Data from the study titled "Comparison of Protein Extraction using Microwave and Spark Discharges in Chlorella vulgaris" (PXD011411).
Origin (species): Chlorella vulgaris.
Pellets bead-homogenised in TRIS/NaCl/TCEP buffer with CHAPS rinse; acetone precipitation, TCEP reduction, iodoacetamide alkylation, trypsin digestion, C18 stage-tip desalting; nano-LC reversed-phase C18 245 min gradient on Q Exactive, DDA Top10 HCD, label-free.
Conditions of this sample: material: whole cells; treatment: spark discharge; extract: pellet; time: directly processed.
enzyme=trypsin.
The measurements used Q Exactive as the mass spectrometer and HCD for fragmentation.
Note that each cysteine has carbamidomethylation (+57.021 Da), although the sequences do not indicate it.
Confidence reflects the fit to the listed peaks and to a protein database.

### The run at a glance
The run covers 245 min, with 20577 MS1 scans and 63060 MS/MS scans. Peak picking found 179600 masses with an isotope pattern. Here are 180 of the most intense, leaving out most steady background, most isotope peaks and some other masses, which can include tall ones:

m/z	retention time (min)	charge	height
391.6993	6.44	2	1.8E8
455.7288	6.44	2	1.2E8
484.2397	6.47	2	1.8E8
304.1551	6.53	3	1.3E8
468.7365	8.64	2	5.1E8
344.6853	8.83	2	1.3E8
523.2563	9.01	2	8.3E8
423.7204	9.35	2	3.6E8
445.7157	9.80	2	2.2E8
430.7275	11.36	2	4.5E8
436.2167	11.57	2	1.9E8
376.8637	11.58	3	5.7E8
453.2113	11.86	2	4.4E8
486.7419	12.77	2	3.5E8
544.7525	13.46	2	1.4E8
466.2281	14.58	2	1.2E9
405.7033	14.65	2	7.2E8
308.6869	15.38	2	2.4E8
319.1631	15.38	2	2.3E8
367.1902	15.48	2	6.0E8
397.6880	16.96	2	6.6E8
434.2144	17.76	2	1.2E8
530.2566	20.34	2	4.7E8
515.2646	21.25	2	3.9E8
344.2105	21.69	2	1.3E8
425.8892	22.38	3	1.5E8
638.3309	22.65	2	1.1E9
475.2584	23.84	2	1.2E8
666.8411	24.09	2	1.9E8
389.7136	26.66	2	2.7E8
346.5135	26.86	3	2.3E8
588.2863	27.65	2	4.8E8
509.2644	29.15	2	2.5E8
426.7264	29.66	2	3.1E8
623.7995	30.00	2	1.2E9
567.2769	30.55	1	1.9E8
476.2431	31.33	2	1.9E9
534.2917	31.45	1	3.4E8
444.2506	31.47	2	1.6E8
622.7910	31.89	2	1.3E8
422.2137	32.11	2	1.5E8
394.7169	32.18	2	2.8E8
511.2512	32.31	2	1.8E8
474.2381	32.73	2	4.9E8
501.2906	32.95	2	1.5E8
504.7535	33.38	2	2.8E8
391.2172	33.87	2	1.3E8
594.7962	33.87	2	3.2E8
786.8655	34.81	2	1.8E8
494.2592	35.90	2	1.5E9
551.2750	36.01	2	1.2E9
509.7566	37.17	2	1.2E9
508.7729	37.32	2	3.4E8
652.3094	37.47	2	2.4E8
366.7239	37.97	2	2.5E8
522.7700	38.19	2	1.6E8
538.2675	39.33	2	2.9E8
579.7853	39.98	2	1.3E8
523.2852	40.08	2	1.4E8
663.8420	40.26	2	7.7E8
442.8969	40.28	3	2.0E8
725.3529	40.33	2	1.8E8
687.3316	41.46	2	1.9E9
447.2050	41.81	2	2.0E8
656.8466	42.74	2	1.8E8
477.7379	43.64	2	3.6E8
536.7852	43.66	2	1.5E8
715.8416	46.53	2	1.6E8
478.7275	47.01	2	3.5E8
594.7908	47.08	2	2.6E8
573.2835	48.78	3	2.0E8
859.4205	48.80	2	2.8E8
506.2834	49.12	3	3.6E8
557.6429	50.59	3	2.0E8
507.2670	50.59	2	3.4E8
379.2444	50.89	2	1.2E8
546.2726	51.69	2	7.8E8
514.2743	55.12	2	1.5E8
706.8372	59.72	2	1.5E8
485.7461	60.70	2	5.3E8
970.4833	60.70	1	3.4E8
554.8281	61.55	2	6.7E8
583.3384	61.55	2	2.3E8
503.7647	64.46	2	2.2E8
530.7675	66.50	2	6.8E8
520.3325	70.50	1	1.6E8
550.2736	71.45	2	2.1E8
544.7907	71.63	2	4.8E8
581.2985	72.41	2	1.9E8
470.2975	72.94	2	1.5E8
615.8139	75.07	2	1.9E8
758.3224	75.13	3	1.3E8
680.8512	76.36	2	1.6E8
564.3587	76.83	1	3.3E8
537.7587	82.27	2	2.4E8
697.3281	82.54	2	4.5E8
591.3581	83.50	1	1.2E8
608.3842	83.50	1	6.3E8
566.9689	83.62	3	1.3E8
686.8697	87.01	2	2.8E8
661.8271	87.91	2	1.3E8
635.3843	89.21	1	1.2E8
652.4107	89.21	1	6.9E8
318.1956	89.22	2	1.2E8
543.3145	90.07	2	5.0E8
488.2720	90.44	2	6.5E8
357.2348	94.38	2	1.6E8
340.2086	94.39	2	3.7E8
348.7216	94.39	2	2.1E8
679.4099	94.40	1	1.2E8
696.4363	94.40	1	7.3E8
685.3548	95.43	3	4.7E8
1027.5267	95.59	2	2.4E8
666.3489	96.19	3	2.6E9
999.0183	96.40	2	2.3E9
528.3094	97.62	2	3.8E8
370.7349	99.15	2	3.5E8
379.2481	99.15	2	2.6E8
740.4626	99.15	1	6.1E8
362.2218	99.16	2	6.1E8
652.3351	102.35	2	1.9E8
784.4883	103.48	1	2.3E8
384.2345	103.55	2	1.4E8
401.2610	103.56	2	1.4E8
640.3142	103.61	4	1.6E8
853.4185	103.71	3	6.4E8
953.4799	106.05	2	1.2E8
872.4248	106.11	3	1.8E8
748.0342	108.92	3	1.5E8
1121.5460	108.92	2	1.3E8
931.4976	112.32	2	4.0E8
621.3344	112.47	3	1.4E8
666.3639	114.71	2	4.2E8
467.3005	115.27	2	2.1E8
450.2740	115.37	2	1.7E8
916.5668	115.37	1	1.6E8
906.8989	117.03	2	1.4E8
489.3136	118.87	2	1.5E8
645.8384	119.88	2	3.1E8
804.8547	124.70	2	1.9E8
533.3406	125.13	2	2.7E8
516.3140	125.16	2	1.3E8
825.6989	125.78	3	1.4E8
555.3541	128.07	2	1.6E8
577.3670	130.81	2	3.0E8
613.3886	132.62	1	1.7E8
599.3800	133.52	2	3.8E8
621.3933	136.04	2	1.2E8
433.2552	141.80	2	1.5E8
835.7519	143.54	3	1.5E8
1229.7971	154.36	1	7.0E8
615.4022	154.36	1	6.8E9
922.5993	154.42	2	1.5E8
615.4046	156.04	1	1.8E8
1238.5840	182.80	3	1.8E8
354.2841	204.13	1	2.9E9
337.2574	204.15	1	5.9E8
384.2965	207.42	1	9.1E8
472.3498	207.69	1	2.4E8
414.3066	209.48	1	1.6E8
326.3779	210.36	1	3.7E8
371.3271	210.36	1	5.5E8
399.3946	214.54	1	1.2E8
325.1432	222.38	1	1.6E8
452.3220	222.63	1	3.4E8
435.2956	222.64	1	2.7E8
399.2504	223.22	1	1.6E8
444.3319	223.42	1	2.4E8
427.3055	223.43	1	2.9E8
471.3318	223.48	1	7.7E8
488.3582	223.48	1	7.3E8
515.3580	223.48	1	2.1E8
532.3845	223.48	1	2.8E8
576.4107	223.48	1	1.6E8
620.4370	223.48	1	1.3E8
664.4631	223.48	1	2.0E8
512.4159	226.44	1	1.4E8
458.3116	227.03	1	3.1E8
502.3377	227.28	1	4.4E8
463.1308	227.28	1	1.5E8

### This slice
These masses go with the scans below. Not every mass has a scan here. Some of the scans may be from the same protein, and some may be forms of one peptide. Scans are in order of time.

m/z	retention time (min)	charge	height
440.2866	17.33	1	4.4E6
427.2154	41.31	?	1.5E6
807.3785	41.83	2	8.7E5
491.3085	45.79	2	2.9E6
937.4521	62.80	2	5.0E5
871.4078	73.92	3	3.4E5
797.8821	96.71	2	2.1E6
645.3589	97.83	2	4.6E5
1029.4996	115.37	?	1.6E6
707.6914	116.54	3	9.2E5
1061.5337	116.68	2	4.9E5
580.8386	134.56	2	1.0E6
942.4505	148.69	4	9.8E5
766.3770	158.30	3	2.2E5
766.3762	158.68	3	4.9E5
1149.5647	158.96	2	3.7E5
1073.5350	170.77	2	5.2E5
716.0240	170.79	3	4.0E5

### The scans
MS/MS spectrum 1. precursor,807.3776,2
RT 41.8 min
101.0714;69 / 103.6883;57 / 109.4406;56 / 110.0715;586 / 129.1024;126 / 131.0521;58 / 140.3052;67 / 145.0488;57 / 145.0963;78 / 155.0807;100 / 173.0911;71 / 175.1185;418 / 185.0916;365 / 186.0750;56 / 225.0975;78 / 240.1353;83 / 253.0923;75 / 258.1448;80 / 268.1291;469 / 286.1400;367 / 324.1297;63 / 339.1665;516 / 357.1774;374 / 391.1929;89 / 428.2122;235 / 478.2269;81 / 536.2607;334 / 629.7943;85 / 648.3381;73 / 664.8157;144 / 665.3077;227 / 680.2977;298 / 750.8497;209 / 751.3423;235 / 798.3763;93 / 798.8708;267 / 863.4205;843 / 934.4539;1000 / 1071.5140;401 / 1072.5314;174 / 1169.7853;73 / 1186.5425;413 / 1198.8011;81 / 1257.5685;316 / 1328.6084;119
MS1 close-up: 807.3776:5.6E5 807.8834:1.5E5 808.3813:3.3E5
Labelled peaks: 175.1185 y1 | 391.1929 y3 | 478.2269 y4 | 648.3381 y6 | 863.4205 y9 | 934.4539 y10 | 1071.5140 y11 | 536.2607 y11 2+ | 1186.5425 y12 | 1257.5685 y13 | 1328.6084 y14 | 664.8157 y14 2+ | 750.8497 y16 2+ | 185.0916 b2 | 286.1400 b3 | 357.1774 b4 | 428.2122 b5 | 680.2977 b7 | 751.3423 b8 | 268.1291 b3-H2O | 339.1665 b4-H2O | 258.1448 a3 | 798.3763 precursor-H2O 2+ | 798.8708 precursor-NH3 2+ | 145.0963 internal-AT-CO | 155.0807 internal-AT-H2O | 173.0911 internal-AT | 225.0975 internal-DH-CO | 253.0923 internal-DH | 324.1297 internal-ADH | 110.0715 imm. H
Proposed sequence: [Acetyl]-AATAADHAGGTGLSSER, very strong

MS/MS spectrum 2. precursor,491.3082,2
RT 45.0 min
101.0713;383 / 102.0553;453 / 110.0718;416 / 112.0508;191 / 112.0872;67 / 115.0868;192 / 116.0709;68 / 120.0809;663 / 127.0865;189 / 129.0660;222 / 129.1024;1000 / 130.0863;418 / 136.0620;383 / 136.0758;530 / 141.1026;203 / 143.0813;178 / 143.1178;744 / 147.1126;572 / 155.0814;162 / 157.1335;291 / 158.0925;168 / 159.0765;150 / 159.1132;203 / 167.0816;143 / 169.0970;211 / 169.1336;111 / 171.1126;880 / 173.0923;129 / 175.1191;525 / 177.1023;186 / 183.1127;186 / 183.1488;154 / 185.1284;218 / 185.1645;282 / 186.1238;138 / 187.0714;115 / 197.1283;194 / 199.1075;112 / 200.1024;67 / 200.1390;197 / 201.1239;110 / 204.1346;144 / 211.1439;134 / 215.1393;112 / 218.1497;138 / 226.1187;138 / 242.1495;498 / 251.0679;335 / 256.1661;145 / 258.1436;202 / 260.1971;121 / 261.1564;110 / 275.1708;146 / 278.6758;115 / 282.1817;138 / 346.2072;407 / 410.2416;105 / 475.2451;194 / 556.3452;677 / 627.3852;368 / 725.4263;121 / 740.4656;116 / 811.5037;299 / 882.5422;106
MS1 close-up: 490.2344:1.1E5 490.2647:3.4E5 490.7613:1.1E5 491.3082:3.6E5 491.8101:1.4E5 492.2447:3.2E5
Labelled peaks: 147.1126 y1 | 275.1708 y2 | 346.2072 y3 | 556.3452 y5 | 278.6758 y5 2+ | 627.3852 y6 | 740.4656 y7 | 811.5037 y8 | 882.5422 y9 | 171.1126 b2 | 242.1495 b3 | 129.1024 y1-H2O | 130.0863 y1-NH3 | 258.1436 y2-NH3 | 143.1178 a2 | 256.1661 internal-AAL | 282.1817 internal-LAP | 410.2416 internal-PIAQ | 101.0713 imm. Q
Proposed sequence: VAALAPIAQK, very strong

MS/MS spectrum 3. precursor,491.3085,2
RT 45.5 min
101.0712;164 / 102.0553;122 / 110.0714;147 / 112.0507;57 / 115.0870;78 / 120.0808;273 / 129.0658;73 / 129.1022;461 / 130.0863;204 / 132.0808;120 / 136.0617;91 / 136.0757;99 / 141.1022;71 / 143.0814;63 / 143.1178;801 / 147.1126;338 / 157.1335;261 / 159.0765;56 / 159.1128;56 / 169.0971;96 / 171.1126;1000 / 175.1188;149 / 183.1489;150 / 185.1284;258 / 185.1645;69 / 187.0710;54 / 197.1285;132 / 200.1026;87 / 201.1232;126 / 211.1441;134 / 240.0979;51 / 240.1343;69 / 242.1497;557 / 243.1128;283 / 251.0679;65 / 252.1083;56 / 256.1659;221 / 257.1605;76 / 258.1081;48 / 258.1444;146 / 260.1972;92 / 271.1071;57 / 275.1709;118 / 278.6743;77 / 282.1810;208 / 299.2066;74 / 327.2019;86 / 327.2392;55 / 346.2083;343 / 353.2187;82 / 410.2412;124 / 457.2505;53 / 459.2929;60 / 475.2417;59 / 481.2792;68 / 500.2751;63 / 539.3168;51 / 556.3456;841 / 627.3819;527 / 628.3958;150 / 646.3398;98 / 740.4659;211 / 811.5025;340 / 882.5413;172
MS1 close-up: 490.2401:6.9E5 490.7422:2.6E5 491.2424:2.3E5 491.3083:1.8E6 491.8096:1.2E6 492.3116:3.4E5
Same precursor as scan 2. Shared peaks include that scan's y2, y3, y5, y5 2+, y6, y7, y8 and y9.
Labelled peaks: 147.1126 y1 | 275.1709 y2 | 346.2083 y3 | 459.2929 y4 | 556.3456 y5 | 278.6743 y5 2+ | 627.3819 y6 | 740.4659 y7 | 811.5025 y8 | 882.5413 y9 | 171.1126 b2 | 242.1497 b3 | 129.1022 y1-H2O | 130.0863 y1-NH3 | 257.1605 y2-H2O | 258.1444 y2-NH3 | 539.3168 y5-NH3 | 143.1178 a2 | 115.0870 internal-AA-CO | 141.1022 internal-AP-CO | 143.0814 internal-AA | 157.1335 internal-AL-CO | 169.0971 internal-AP | 183.1489 internal-PI-CO | 185.1284 internal-AL | 200.1026 internal-AQ | 211.1441 internal-PI | 256.1659 internal-AAL | 282.1810 internal-LAP | 327.2019 internal-AALA | 353.2187 internal-ALAP | 410.2412 internal-PIAQ | 101.0712 imm. Q
Proposed sequence: VAALAPIAQK, very strong

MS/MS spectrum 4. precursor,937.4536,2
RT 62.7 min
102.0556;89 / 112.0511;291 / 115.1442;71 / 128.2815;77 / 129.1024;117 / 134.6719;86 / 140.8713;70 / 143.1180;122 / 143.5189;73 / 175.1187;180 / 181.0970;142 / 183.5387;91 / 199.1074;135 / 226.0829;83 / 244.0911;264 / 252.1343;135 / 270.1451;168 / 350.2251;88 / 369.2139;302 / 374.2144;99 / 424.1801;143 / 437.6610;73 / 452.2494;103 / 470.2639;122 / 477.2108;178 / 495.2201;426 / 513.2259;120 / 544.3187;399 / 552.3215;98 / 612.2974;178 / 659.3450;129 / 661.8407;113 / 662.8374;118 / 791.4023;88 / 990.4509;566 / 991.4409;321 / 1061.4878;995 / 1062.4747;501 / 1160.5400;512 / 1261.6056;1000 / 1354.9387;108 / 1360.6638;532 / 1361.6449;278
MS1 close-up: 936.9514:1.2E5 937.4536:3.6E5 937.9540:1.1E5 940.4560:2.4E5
Labelled peaks: 175.1187 y1 | 374.2144 y3 | 544.3187 y5 | 659.3450 y6 | 990.4509 y9 | 1061.4878 y10 | 1160.5400 y11 | 1261.6056 y12 | 1360.6638 y13 | 244.0911 b2 | 513.2259 b5 | 612.2974 b6 | 226.0829 b2-H2O | 424.1801 b4-H2O | 495.2201 b5-H2O | 102.0556 a1 | 181.0970 internal-PT-H2O | 199.1074 internal-PT | 252.1343 internal-PTA-H2O | 270.1451 internal-PTA | 369.2139 internal-PTAV
Proposed sequence: ENPTAVTVASEDDAVAQR via the M+1 peak, very strong

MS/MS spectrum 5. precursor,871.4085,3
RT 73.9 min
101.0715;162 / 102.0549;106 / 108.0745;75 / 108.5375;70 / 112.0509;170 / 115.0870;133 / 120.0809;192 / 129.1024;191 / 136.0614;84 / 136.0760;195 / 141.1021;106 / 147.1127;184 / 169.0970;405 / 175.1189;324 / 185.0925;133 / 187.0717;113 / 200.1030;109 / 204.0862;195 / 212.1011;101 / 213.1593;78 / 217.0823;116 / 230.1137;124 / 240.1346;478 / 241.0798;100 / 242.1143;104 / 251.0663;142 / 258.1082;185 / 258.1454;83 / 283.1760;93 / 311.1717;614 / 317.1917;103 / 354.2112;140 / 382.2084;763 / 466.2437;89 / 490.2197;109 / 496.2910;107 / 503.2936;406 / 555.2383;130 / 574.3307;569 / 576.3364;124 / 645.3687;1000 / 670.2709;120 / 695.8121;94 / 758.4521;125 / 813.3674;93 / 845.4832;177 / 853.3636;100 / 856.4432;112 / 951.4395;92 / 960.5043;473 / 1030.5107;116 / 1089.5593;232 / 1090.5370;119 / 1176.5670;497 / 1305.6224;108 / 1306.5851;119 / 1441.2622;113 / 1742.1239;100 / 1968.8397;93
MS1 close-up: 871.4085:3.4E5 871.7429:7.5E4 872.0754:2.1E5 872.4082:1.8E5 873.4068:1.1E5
Labelled peaks: 175.1189 y1 | 317.1917 y3 | 503.2936 y5 | 574.3307 y6 | 645.3687 y7 | 758.4521 y8 | 845.4832 y9 | 960.5043 y10 | 1089.5593 y11 | 1305.6224 y13 | 169.0970 b2 | 240.1346 b3 | 311.1717 b4 | 382.2084 b5 | 141.1021 a2 | 283.1760 a4 | 354.2112 a5 | 212.1011 internal-AAS-H2O | 217.0823 internal-ES | 230.1137 internal-AAS | 258.1082 internal-EQ | 258.1454 internal-ASV | 555.2383 internal-PAEQE | 670.2709 internal-PAEQED | 101.0715 imm. Q | 102.0549 imm. E
Proposed sequence: PAAAAPAEQEDQQESEDSLAASVAAR, very strong

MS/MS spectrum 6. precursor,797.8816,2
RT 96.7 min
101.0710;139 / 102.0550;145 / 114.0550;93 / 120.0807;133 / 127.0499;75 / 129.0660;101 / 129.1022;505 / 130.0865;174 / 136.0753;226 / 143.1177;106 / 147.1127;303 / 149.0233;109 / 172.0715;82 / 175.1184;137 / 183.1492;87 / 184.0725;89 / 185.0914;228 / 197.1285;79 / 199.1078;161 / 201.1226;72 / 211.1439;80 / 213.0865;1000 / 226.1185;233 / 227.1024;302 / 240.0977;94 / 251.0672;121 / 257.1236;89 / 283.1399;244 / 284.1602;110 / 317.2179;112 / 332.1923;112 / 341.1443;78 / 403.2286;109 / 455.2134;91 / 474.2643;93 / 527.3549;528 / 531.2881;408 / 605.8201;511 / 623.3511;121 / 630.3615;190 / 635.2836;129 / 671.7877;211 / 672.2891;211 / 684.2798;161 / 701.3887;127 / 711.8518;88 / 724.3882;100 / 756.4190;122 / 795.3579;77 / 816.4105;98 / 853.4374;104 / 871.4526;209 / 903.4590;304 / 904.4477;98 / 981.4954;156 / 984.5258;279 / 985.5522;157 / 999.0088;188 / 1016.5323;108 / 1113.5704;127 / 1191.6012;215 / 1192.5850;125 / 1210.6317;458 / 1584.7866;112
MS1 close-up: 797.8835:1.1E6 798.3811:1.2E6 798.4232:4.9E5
Labelled peaks: 147.1127 y1 | 317.2179 y3 | 527.3549 y5 | 756.4190 y7 | 871.4526 y8 | 984.5258 y9 | 1113.5704 y10 | 1210.6317 y11 | 605.8201 y11 2+ | 711.8518 y13 2+ | 129.1022 y1-H2O | 130.0865 y1-NH3 | 853.4374 y8-H2O | 455.2134 internal-DPEL | 684.2798 internal-PELDND | 102.0550 imm. E
Proposed sequence: GDPDPELDNDPLGLK, very strong

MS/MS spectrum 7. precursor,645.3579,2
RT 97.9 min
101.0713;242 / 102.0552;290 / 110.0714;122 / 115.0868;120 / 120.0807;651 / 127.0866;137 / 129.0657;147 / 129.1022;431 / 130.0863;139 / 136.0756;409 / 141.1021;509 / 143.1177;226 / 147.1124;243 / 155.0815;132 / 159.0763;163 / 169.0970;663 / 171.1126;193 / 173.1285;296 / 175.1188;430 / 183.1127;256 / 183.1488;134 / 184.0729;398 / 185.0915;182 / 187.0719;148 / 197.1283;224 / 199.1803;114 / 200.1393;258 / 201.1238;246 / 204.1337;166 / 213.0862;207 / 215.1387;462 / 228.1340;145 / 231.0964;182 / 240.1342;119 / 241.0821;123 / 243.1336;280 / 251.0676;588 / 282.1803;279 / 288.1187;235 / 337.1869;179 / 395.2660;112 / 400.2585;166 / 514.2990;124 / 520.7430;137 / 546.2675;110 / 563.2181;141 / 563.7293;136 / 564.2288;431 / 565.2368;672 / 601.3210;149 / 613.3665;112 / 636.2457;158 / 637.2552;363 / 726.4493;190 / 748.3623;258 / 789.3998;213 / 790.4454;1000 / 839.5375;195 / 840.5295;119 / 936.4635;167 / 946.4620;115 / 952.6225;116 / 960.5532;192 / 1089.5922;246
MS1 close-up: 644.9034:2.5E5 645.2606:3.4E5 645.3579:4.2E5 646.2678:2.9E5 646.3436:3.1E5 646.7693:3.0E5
Labelled peaks: 175.1188 y1 | 790.4454 y6 | 960.5532 y8 | 1089.5922 y9 | 201.1238 b2 | 183.1127 b2-H2O | 173.1285 a2 | 102.0552 imm. E | 136.0756 imm. Y
Proposed sequence: VTEGLPIEYLR, moderate

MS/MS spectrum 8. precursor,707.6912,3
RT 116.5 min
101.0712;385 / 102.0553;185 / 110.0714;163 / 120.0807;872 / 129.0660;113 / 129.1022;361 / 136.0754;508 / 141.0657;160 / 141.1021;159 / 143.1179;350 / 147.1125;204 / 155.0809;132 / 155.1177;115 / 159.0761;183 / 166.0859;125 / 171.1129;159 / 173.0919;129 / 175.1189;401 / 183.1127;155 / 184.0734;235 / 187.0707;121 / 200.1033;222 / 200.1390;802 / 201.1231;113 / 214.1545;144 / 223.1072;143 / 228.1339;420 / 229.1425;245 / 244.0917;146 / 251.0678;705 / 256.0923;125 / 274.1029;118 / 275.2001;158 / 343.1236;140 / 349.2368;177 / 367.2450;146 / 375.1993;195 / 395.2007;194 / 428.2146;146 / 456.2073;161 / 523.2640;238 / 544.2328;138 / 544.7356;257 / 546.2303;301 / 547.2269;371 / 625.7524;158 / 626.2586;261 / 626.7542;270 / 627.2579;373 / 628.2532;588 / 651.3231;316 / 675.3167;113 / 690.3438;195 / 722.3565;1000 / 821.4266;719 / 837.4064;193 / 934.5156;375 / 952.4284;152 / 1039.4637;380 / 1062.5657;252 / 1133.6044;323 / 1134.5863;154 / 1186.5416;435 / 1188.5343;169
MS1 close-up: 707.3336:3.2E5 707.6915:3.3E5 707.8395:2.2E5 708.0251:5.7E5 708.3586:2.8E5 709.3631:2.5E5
Labelled peaks: 175.1189 y1 | 395.2007 y3 | 523.2640 y4 | 651.3231 y5 | 722.3565 y6 | 821.4266 y7 | 934.5156 y8 | 1062.5657 y9 | 1133.6044 y10 | 159.0761 b2 | 274.1029 b3 | 141.0657 b2-H2O | 256.0923 b3-H2O | 343.1236 b4-H2O | 456.2073 b5-H2O | 101.0712 imm. Q | 136.0754 imm. Y
Proposed sequence: GTDSITADQVAQLVAQQGYR, very strong
Likely also present: NLFSDFSEVAER, 2+, precursor 707.34. Ions: 228.1339 b2 | 375.1993 b3 | 690.3438 y6 | 837.4064 y7 | 1039.4637 y9 | 1186.5416 y10

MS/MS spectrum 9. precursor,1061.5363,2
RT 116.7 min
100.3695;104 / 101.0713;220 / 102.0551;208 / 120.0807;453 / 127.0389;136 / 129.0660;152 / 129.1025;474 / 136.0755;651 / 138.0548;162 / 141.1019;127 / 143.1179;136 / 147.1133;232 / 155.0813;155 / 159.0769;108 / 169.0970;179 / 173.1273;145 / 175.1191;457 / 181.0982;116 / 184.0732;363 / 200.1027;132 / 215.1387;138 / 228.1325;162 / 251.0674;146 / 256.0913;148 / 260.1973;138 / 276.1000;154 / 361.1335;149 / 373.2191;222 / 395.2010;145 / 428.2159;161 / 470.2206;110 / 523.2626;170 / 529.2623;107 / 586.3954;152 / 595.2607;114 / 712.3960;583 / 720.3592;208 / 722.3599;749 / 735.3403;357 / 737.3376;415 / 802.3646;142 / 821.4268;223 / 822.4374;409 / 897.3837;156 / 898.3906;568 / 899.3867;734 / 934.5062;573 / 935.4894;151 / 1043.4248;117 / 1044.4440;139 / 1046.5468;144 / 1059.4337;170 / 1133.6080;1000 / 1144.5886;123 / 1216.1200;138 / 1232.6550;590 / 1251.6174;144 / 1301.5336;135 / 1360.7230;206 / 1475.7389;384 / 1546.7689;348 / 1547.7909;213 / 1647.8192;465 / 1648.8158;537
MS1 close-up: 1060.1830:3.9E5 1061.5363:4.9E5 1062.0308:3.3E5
Labelled peaks: 175.1191 y1 | 395.2010 y3 | 523.2626 y4 | 722.3599 y6 | 821.4268 y7 | 934.5062 y8 | 1133.6080 y10 | 1232.6550 y11 | 1360.7230 y12 | 1475.7389 y13 | 1546.7689 y14 | 1647.8192 y15 | 159.0769 b2 | 361.1335 b4 | 256.0913 b3-H2O | 101.0713 imm. Q | 136.0755 imm. Y | 822.4374 y7 isotope | 1648.8158 y15 isotope
Proposed sequence: GTDSITADQVAQLVAQQGYR via the M+1 peak, very strong

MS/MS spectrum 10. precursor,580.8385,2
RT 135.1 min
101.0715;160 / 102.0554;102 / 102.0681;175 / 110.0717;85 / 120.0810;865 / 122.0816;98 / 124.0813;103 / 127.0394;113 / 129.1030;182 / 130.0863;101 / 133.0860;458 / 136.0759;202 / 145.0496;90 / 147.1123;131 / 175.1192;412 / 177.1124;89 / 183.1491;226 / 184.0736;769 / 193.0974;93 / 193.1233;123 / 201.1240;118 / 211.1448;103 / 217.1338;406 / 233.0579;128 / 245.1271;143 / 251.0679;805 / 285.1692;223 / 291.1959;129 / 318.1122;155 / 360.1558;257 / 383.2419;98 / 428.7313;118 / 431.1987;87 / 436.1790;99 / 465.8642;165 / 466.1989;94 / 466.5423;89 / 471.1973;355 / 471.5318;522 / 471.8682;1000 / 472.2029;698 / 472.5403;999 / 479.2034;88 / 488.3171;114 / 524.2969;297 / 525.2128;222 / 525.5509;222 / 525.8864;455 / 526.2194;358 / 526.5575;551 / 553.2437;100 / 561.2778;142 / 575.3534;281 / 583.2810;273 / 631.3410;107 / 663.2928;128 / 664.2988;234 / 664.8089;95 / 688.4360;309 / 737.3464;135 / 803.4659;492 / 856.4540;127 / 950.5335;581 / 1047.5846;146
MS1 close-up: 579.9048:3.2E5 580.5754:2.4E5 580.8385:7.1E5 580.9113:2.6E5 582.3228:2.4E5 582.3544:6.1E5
Labelled peaks: 175.1192 y1 | 488.3171 y4 | 575.3534 y5 | 688.4360 y6 | 803.4659 y7 | 950.5335 y8 | 1047.5846 y9 | 524.2969 y9 2+ | 211.1448 b2 | 183.1491 a2 | 360.1558 internal-PFD | 120.0810 imm. F
Proposed sequence: LPFDLSSIIR, very strong

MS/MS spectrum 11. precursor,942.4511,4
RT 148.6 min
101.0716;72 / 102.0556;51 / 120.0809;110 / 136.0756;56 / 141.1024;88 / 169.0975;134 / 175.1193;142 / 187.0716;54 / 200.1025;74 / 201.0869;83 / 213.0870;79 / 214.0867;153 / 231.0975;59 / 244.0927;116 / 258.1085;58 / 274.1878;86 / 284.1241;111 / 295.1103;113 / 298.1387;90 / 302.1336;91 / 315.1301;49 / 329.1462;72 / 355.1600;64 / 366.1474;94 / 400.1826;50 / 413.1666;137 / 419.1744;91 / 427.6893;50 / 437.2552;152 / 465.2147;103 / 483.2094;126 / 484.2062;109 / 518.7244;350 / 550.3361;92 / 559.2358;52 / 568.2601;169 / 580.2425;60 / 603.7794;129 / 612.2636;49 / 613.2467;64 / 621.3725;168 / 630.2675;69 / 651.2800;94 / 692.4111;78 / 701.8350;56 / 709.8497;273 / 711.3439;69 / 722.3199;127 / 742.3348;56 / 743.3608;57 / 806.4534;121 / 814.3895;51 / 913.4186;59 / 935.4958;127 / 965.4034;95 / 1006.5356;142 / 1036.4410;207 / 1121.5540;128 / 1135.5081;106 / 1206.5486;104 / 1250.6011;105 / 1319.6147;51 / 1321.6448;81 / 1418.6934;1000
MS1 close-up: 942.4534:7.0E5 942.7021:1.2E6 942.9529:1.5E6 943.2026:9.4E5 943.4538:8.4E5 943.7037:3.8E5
Labelled peaks: 175.1193 y1 | 274.1878 y2 | 437.2552 y3 | 550.3361 y4 | 621.3725 y5 | 692.4111 y6 | 806.4534 y7 | 935.4958 y8 | 1006.5356 y9 | 1121.5540 y10 | 1250.6011 y11 | 1321.6448 y12 | 1418.6934 y13 | 709.8497 y13 2+ | 258.1085 internal-DAA | 284.1241 internal-TEA-H2O | 298.1387 internal-PAE | 302.1336 internal-TEA | 315.1301 internal-AEN | 329.1462 internal-AEQ | 400.1826 internal-AEQA | 413.1666 internal-PAED | 484.2062 internal-PAEDA | 613.2467 internal-PAEDAE | 101.0716 imm. Q | 102.0556 imm. E | 120.0809 imm. F | 136.0756 imm. Y
Proposed sequence: FMAVDAADQ[Deamidated]ALAITEAEQAAETVPAEDAENAALYVR via the M+1 peak, very weak / FMAVDAADQALAITEAEQ[Deamidated]AAETVPAEDAENAALYVR via the M+1 peak, very weak / FMAVDAADQALAITEAEQAAETVPAEDAENAALYVR via the M+2 peak, very weak

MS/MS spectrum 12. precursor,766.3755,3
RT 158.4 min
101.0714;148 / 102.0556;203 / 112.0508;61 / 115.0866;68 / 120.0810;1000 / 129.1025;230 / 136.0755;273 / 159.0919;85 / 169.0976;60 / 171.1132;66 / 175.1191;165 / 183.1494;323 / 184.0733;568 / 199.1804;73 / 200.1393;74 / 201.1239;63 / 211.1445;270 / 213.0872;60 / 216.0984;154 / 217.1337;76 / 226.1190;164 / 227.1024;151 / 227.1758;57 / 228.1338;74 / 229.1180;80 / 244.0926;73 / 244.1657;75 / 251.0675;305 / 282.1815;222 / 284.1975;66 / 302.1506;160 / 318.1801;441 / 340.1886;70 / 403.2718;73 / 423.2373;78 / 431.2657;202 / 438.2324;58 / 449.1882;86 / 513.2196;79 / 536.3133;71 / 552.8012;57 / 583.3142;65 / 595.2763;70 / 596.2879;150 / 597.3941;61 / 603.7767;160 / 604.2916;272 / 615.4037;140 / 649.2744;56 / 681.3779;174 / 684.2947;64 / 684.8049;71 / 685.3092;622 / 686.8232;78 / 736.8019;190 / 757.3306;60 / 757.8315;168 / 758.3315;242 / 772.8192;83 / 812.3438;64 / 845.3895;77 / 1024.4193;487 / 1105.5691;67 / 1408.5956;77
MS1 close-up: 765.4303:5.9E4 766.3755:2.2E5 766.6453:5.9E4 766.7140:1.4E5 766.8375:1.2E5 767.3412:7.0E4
Labelled peaks: 175.1191 y1 | 649.2744 y5 | 812.3438 y6 | 1024.4193 y8 | 736.8019 y12 2+ | 318.1801 b3 | 431.2657 b4 | 1408.5956 y12-CH4SO | 403.2718 a4 | 282.1815 internal-PLA | 284.1975 internal-GII | 302.1506 internal-PFG | 102.0556 imm. E | 120.0810 imm. F | 136.0755 imm. Y
Proposed sequence: FGIIIPLAPFGM[Oxidation]PDYDETER, strong

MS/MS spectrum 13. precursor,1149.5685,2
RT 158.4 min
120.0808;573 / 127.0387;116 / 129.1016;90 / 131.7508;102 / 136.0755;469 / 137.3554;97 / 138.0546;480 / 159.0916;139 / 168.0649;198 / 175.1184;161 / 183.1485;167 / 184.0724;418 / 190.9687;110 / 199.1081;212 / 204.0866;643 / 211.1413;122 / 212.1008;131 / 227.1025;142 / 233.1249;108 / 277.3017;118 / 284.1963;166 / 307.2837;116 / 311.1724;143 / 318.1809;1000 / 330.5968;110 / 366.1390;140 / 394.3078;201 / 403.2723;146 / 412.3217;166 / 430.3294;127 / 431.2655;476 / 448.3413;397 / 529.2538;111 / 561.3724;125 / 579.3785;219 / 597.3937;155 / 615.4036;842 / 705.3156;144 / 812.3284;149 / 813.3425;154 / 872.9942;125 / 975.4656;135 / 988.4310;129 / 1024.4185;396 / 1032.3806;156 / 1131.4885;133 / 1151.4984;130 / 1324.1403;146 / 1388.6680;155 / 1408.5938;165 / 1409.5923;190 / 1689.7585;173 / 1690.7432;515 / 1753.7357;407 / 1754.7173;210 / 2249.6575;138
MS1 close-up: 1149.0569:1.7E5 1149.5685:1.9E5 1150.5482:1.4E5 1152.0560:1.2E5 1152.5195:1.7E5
Labelled peaks: 175.1184 y1 | 812.3284 y6 | 1024.4185 y8 | 318.1809 b3 | 431.2655 b4 | 1408.5938 y12-CH4SO | 403.2723 a4 | 284.1963 internal-GII | 120.0808 imm. F | 136.0755 imm. Y | 1409.5923 y12-CH4SO isotope
Proposed sequence: FGIIIPLAPFGM[Oxidation]PDYDETER via the M+1 peak, moderate

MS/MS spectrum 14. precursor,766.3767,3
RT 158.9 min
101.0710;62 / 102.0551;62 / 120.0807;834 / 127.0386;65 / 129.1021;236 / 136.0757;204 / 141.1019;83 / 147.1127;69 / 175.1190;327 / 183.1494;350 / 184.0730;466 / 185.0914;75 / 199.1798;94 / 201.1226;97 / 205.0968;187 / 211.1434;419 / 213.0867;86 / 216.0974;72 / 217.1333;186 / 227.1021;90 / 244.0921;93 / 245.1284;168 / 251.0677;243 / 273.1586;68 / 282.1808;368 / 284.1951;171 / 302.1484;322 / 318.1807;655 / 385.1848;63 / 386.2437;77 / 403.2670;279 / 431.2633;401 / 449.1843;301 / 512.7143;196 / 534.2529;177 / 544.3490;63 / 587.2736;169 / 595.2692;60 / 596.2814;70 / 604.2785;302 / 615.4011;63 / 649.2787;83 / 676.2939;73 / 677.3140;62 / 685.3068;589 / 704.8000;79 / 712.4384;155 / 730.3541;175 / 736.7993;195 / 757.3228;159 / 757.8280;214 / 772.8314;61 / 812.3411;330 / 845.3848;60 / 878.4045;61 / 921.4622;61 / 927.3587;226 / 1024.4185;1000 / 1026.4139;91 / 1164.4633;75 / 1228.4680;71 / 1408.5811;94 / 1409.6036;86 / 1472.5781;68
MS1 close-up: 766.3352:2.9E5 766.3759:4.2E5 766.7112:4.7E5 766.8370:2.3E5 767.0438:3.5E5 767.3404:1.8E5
Same precursor as scan 12. Recurring here: scan 12's b3, b4, y1, y5, y6, y8 and y12 2+.
Labelled peaks: 175.1190 y1 | 534.2529 y4 | 649.2787 y5 | 812.3411 y6 | 927.3587 y7 | 1024.4185 y8 | 512.7143 y8 2+ | 1228.4680 y10 | 736.7993 y12 2+ | 205.0968 b2 | 318.1807 b3 | 431.2633 b4 | 544.3490 b5 | 704.8000 y12-CH4SO 2+ | 403.2670 a4 | 183.1494 internal-IP-CO | 185.0914 internal-PD-CO | 211.1434 internal-IP | 213.0867 internal-PD | 217.1333 internal-PF-CO | 245.1284 internal-PF | 282.1808 internal-PLA | 284.1951 internal-GII | 302.1484 internal-PFG | 449.1843 internal-PFGM[Oxidation] | 102.0551 imm. E | 120.0807 imm. F | 136.0757 imm. Y
Proposed sequence: FGIIIPLAPFGM[Oxidation]PDYDETER, very strong

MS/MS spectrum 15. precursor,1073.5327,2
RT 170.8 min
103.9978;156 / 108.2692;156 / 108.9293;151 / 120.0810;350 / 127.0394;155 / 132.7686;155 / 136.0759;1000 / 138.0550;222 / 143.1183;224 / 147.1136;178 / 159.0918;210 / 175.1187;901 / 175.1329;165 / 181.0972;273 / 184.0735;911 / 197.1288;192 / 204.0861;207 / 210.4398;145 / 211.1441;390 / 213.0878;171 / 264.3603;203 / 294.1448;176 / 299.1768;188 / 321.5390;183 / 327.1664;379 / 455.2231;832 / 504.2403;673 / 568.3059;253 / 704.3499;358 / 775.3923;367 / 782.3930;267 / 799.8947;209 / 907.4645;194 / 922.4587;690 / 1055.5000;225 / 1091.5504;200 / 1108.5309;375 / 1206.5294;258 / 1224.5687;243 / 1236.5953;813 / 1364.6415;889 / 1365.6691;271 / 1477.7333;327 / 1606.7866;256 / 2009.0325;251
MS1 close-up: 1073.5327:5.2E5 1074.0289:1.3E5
Labelled peaks: 175.1187 y1 | 504.2403 y4 | 704.3499 y6 | 775.3923 y7 | 922.4587 y8 | 1108.5309 y9 | 1236.5953 y10 | 1364.6415 y11 | 1477.7333 y12 | 782.3930 b7 | 294.1448 b3-H2O | 327.1664 internal-PTQ | 455.2231 internal-PTQQ | 568.3059 internal-PTQQL | 120.0810 imm. F | 159.0918 imm. W
Proposed sequence: [Acetyl]-ATPTQQLQQWFASIDVDR, very strong

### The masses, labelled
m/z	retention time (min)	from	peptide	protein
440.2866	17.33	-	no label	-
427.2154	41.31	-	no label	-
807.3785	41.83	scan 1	[Acetyl]-AATAADHAGGTGLSSER	Glycerol-3-phosphate dehydrogenase [NAD(+)] (A0A9D4TM03)
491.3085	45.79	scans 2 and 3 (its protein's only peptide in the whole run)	VAALAPIAQK	protein disulfide-isomerase (A0A9D4TW87) (rests on one peptide)
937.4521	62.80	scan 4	ENPTAVTVASEDDAVAQR via the M+1 peak	Glycerol-3-phosphate dehydrogenase [NAD(+)] (A0A9D4TM03)
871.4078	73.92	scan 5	PAAAAPAEQEDQQESEDSLAASVAAR	AIG1-type G domain-containing protein (A0A9D4TYS3)
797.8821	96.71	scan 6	GDPDPELDNDPLGLK	Uncharacterized protein (A0A9D4TGC0)
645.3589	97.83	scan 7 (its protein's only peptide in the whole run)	VTEGLPIEYLR (uncertain)	NAD-dependent epimerase/dehydratase domain-containing protein (A0A9D4TUS5), if the peptide is right (rests on one peptide)
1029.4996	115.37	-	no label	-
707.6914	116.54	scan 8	GTDSITADQVAQLVAQQGYR	EF-hand domain-containing protein (A0A9D4THI0)
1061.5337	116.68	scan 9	GTDSITADQVAQLVAQQGYR via the M+1 peak	EF-hand domain-containing protein (A0A9D4THI0)
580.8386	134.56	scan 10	LPFDLSSIIR	AIG1-type G domain-containing protein (A0A9D4TYS3)
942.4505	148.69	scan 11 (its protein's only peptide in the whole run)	FMAVDAADQ[Deamidated]ALAITEAEQAAETVPAEDAENAALYVR via the M+1 peak (uncertain)	protein disulfide-isomerase (A0A9D4TW87) (rests on one peptide)
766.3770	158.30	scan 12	FGIIIPLAPFGM[Oxidation]PDYDETER	Uncharacterized protein (A0A9D4TGC0)
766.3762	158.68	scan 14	FGIIIPLAPFGM[Oxidation]PDYDETER	Uncharacterized protein (A0A9D4TGC0)
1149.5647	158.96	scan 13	FGIIIPLAPFGM[Oxidation]PDYDETER via the M+1 peak (uncertain)	Uncharacterized protein (A0A9D4TGC0), if the peptide is right
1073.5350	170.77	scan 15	[Acetyl]-ATPTQQLQQWFASIDVDR	EF-hand domain-containing protein (A0A9D4THI0)
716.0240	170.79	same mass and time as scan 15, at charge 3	[Acetyl]-ATPTQQLQQWFASIDVDR	EF-hand domain-containing protein (A0A9D4THI0)

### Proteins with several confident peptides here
- Scans 1 and 4: 2 peptides of Glycerol-3-phosphate dehydrogenase [NAD(+)] (D9Q98_007659, A0A9D4TM03). These scans cover residues 2-18 and 164-181 of its 361 residues.
- Scans 2, 3 and 11: 2 peptides of protein disulfide-isomerase (D9Q98_002203, A0A9D4TW87). These scans cover residues 151-196 of its 329 residues.
- Scans 5 and 10: 2 peptides of AIG1-type G domain-containing protein (D9Q98_000266, A0A9D4TYS3). These scans cover residues 81-90 and 147-172 of its 1011 residues.
- Scans 6, 12 and 14: 2 peptides of Uncharacterized protein (D9Q98_008328, A0A9D4TGC0). These scans cover residues 118-137 and 148-162 of its 179 residues. Scan 13 may belong here too.
- Scans 8, 9 and 15: 2 peptides of EF-hand domain-containing protein (D9Q98_007812, A0A9D4THI0). These scans cover residues 2-19 and 84-103 of its 169 residues.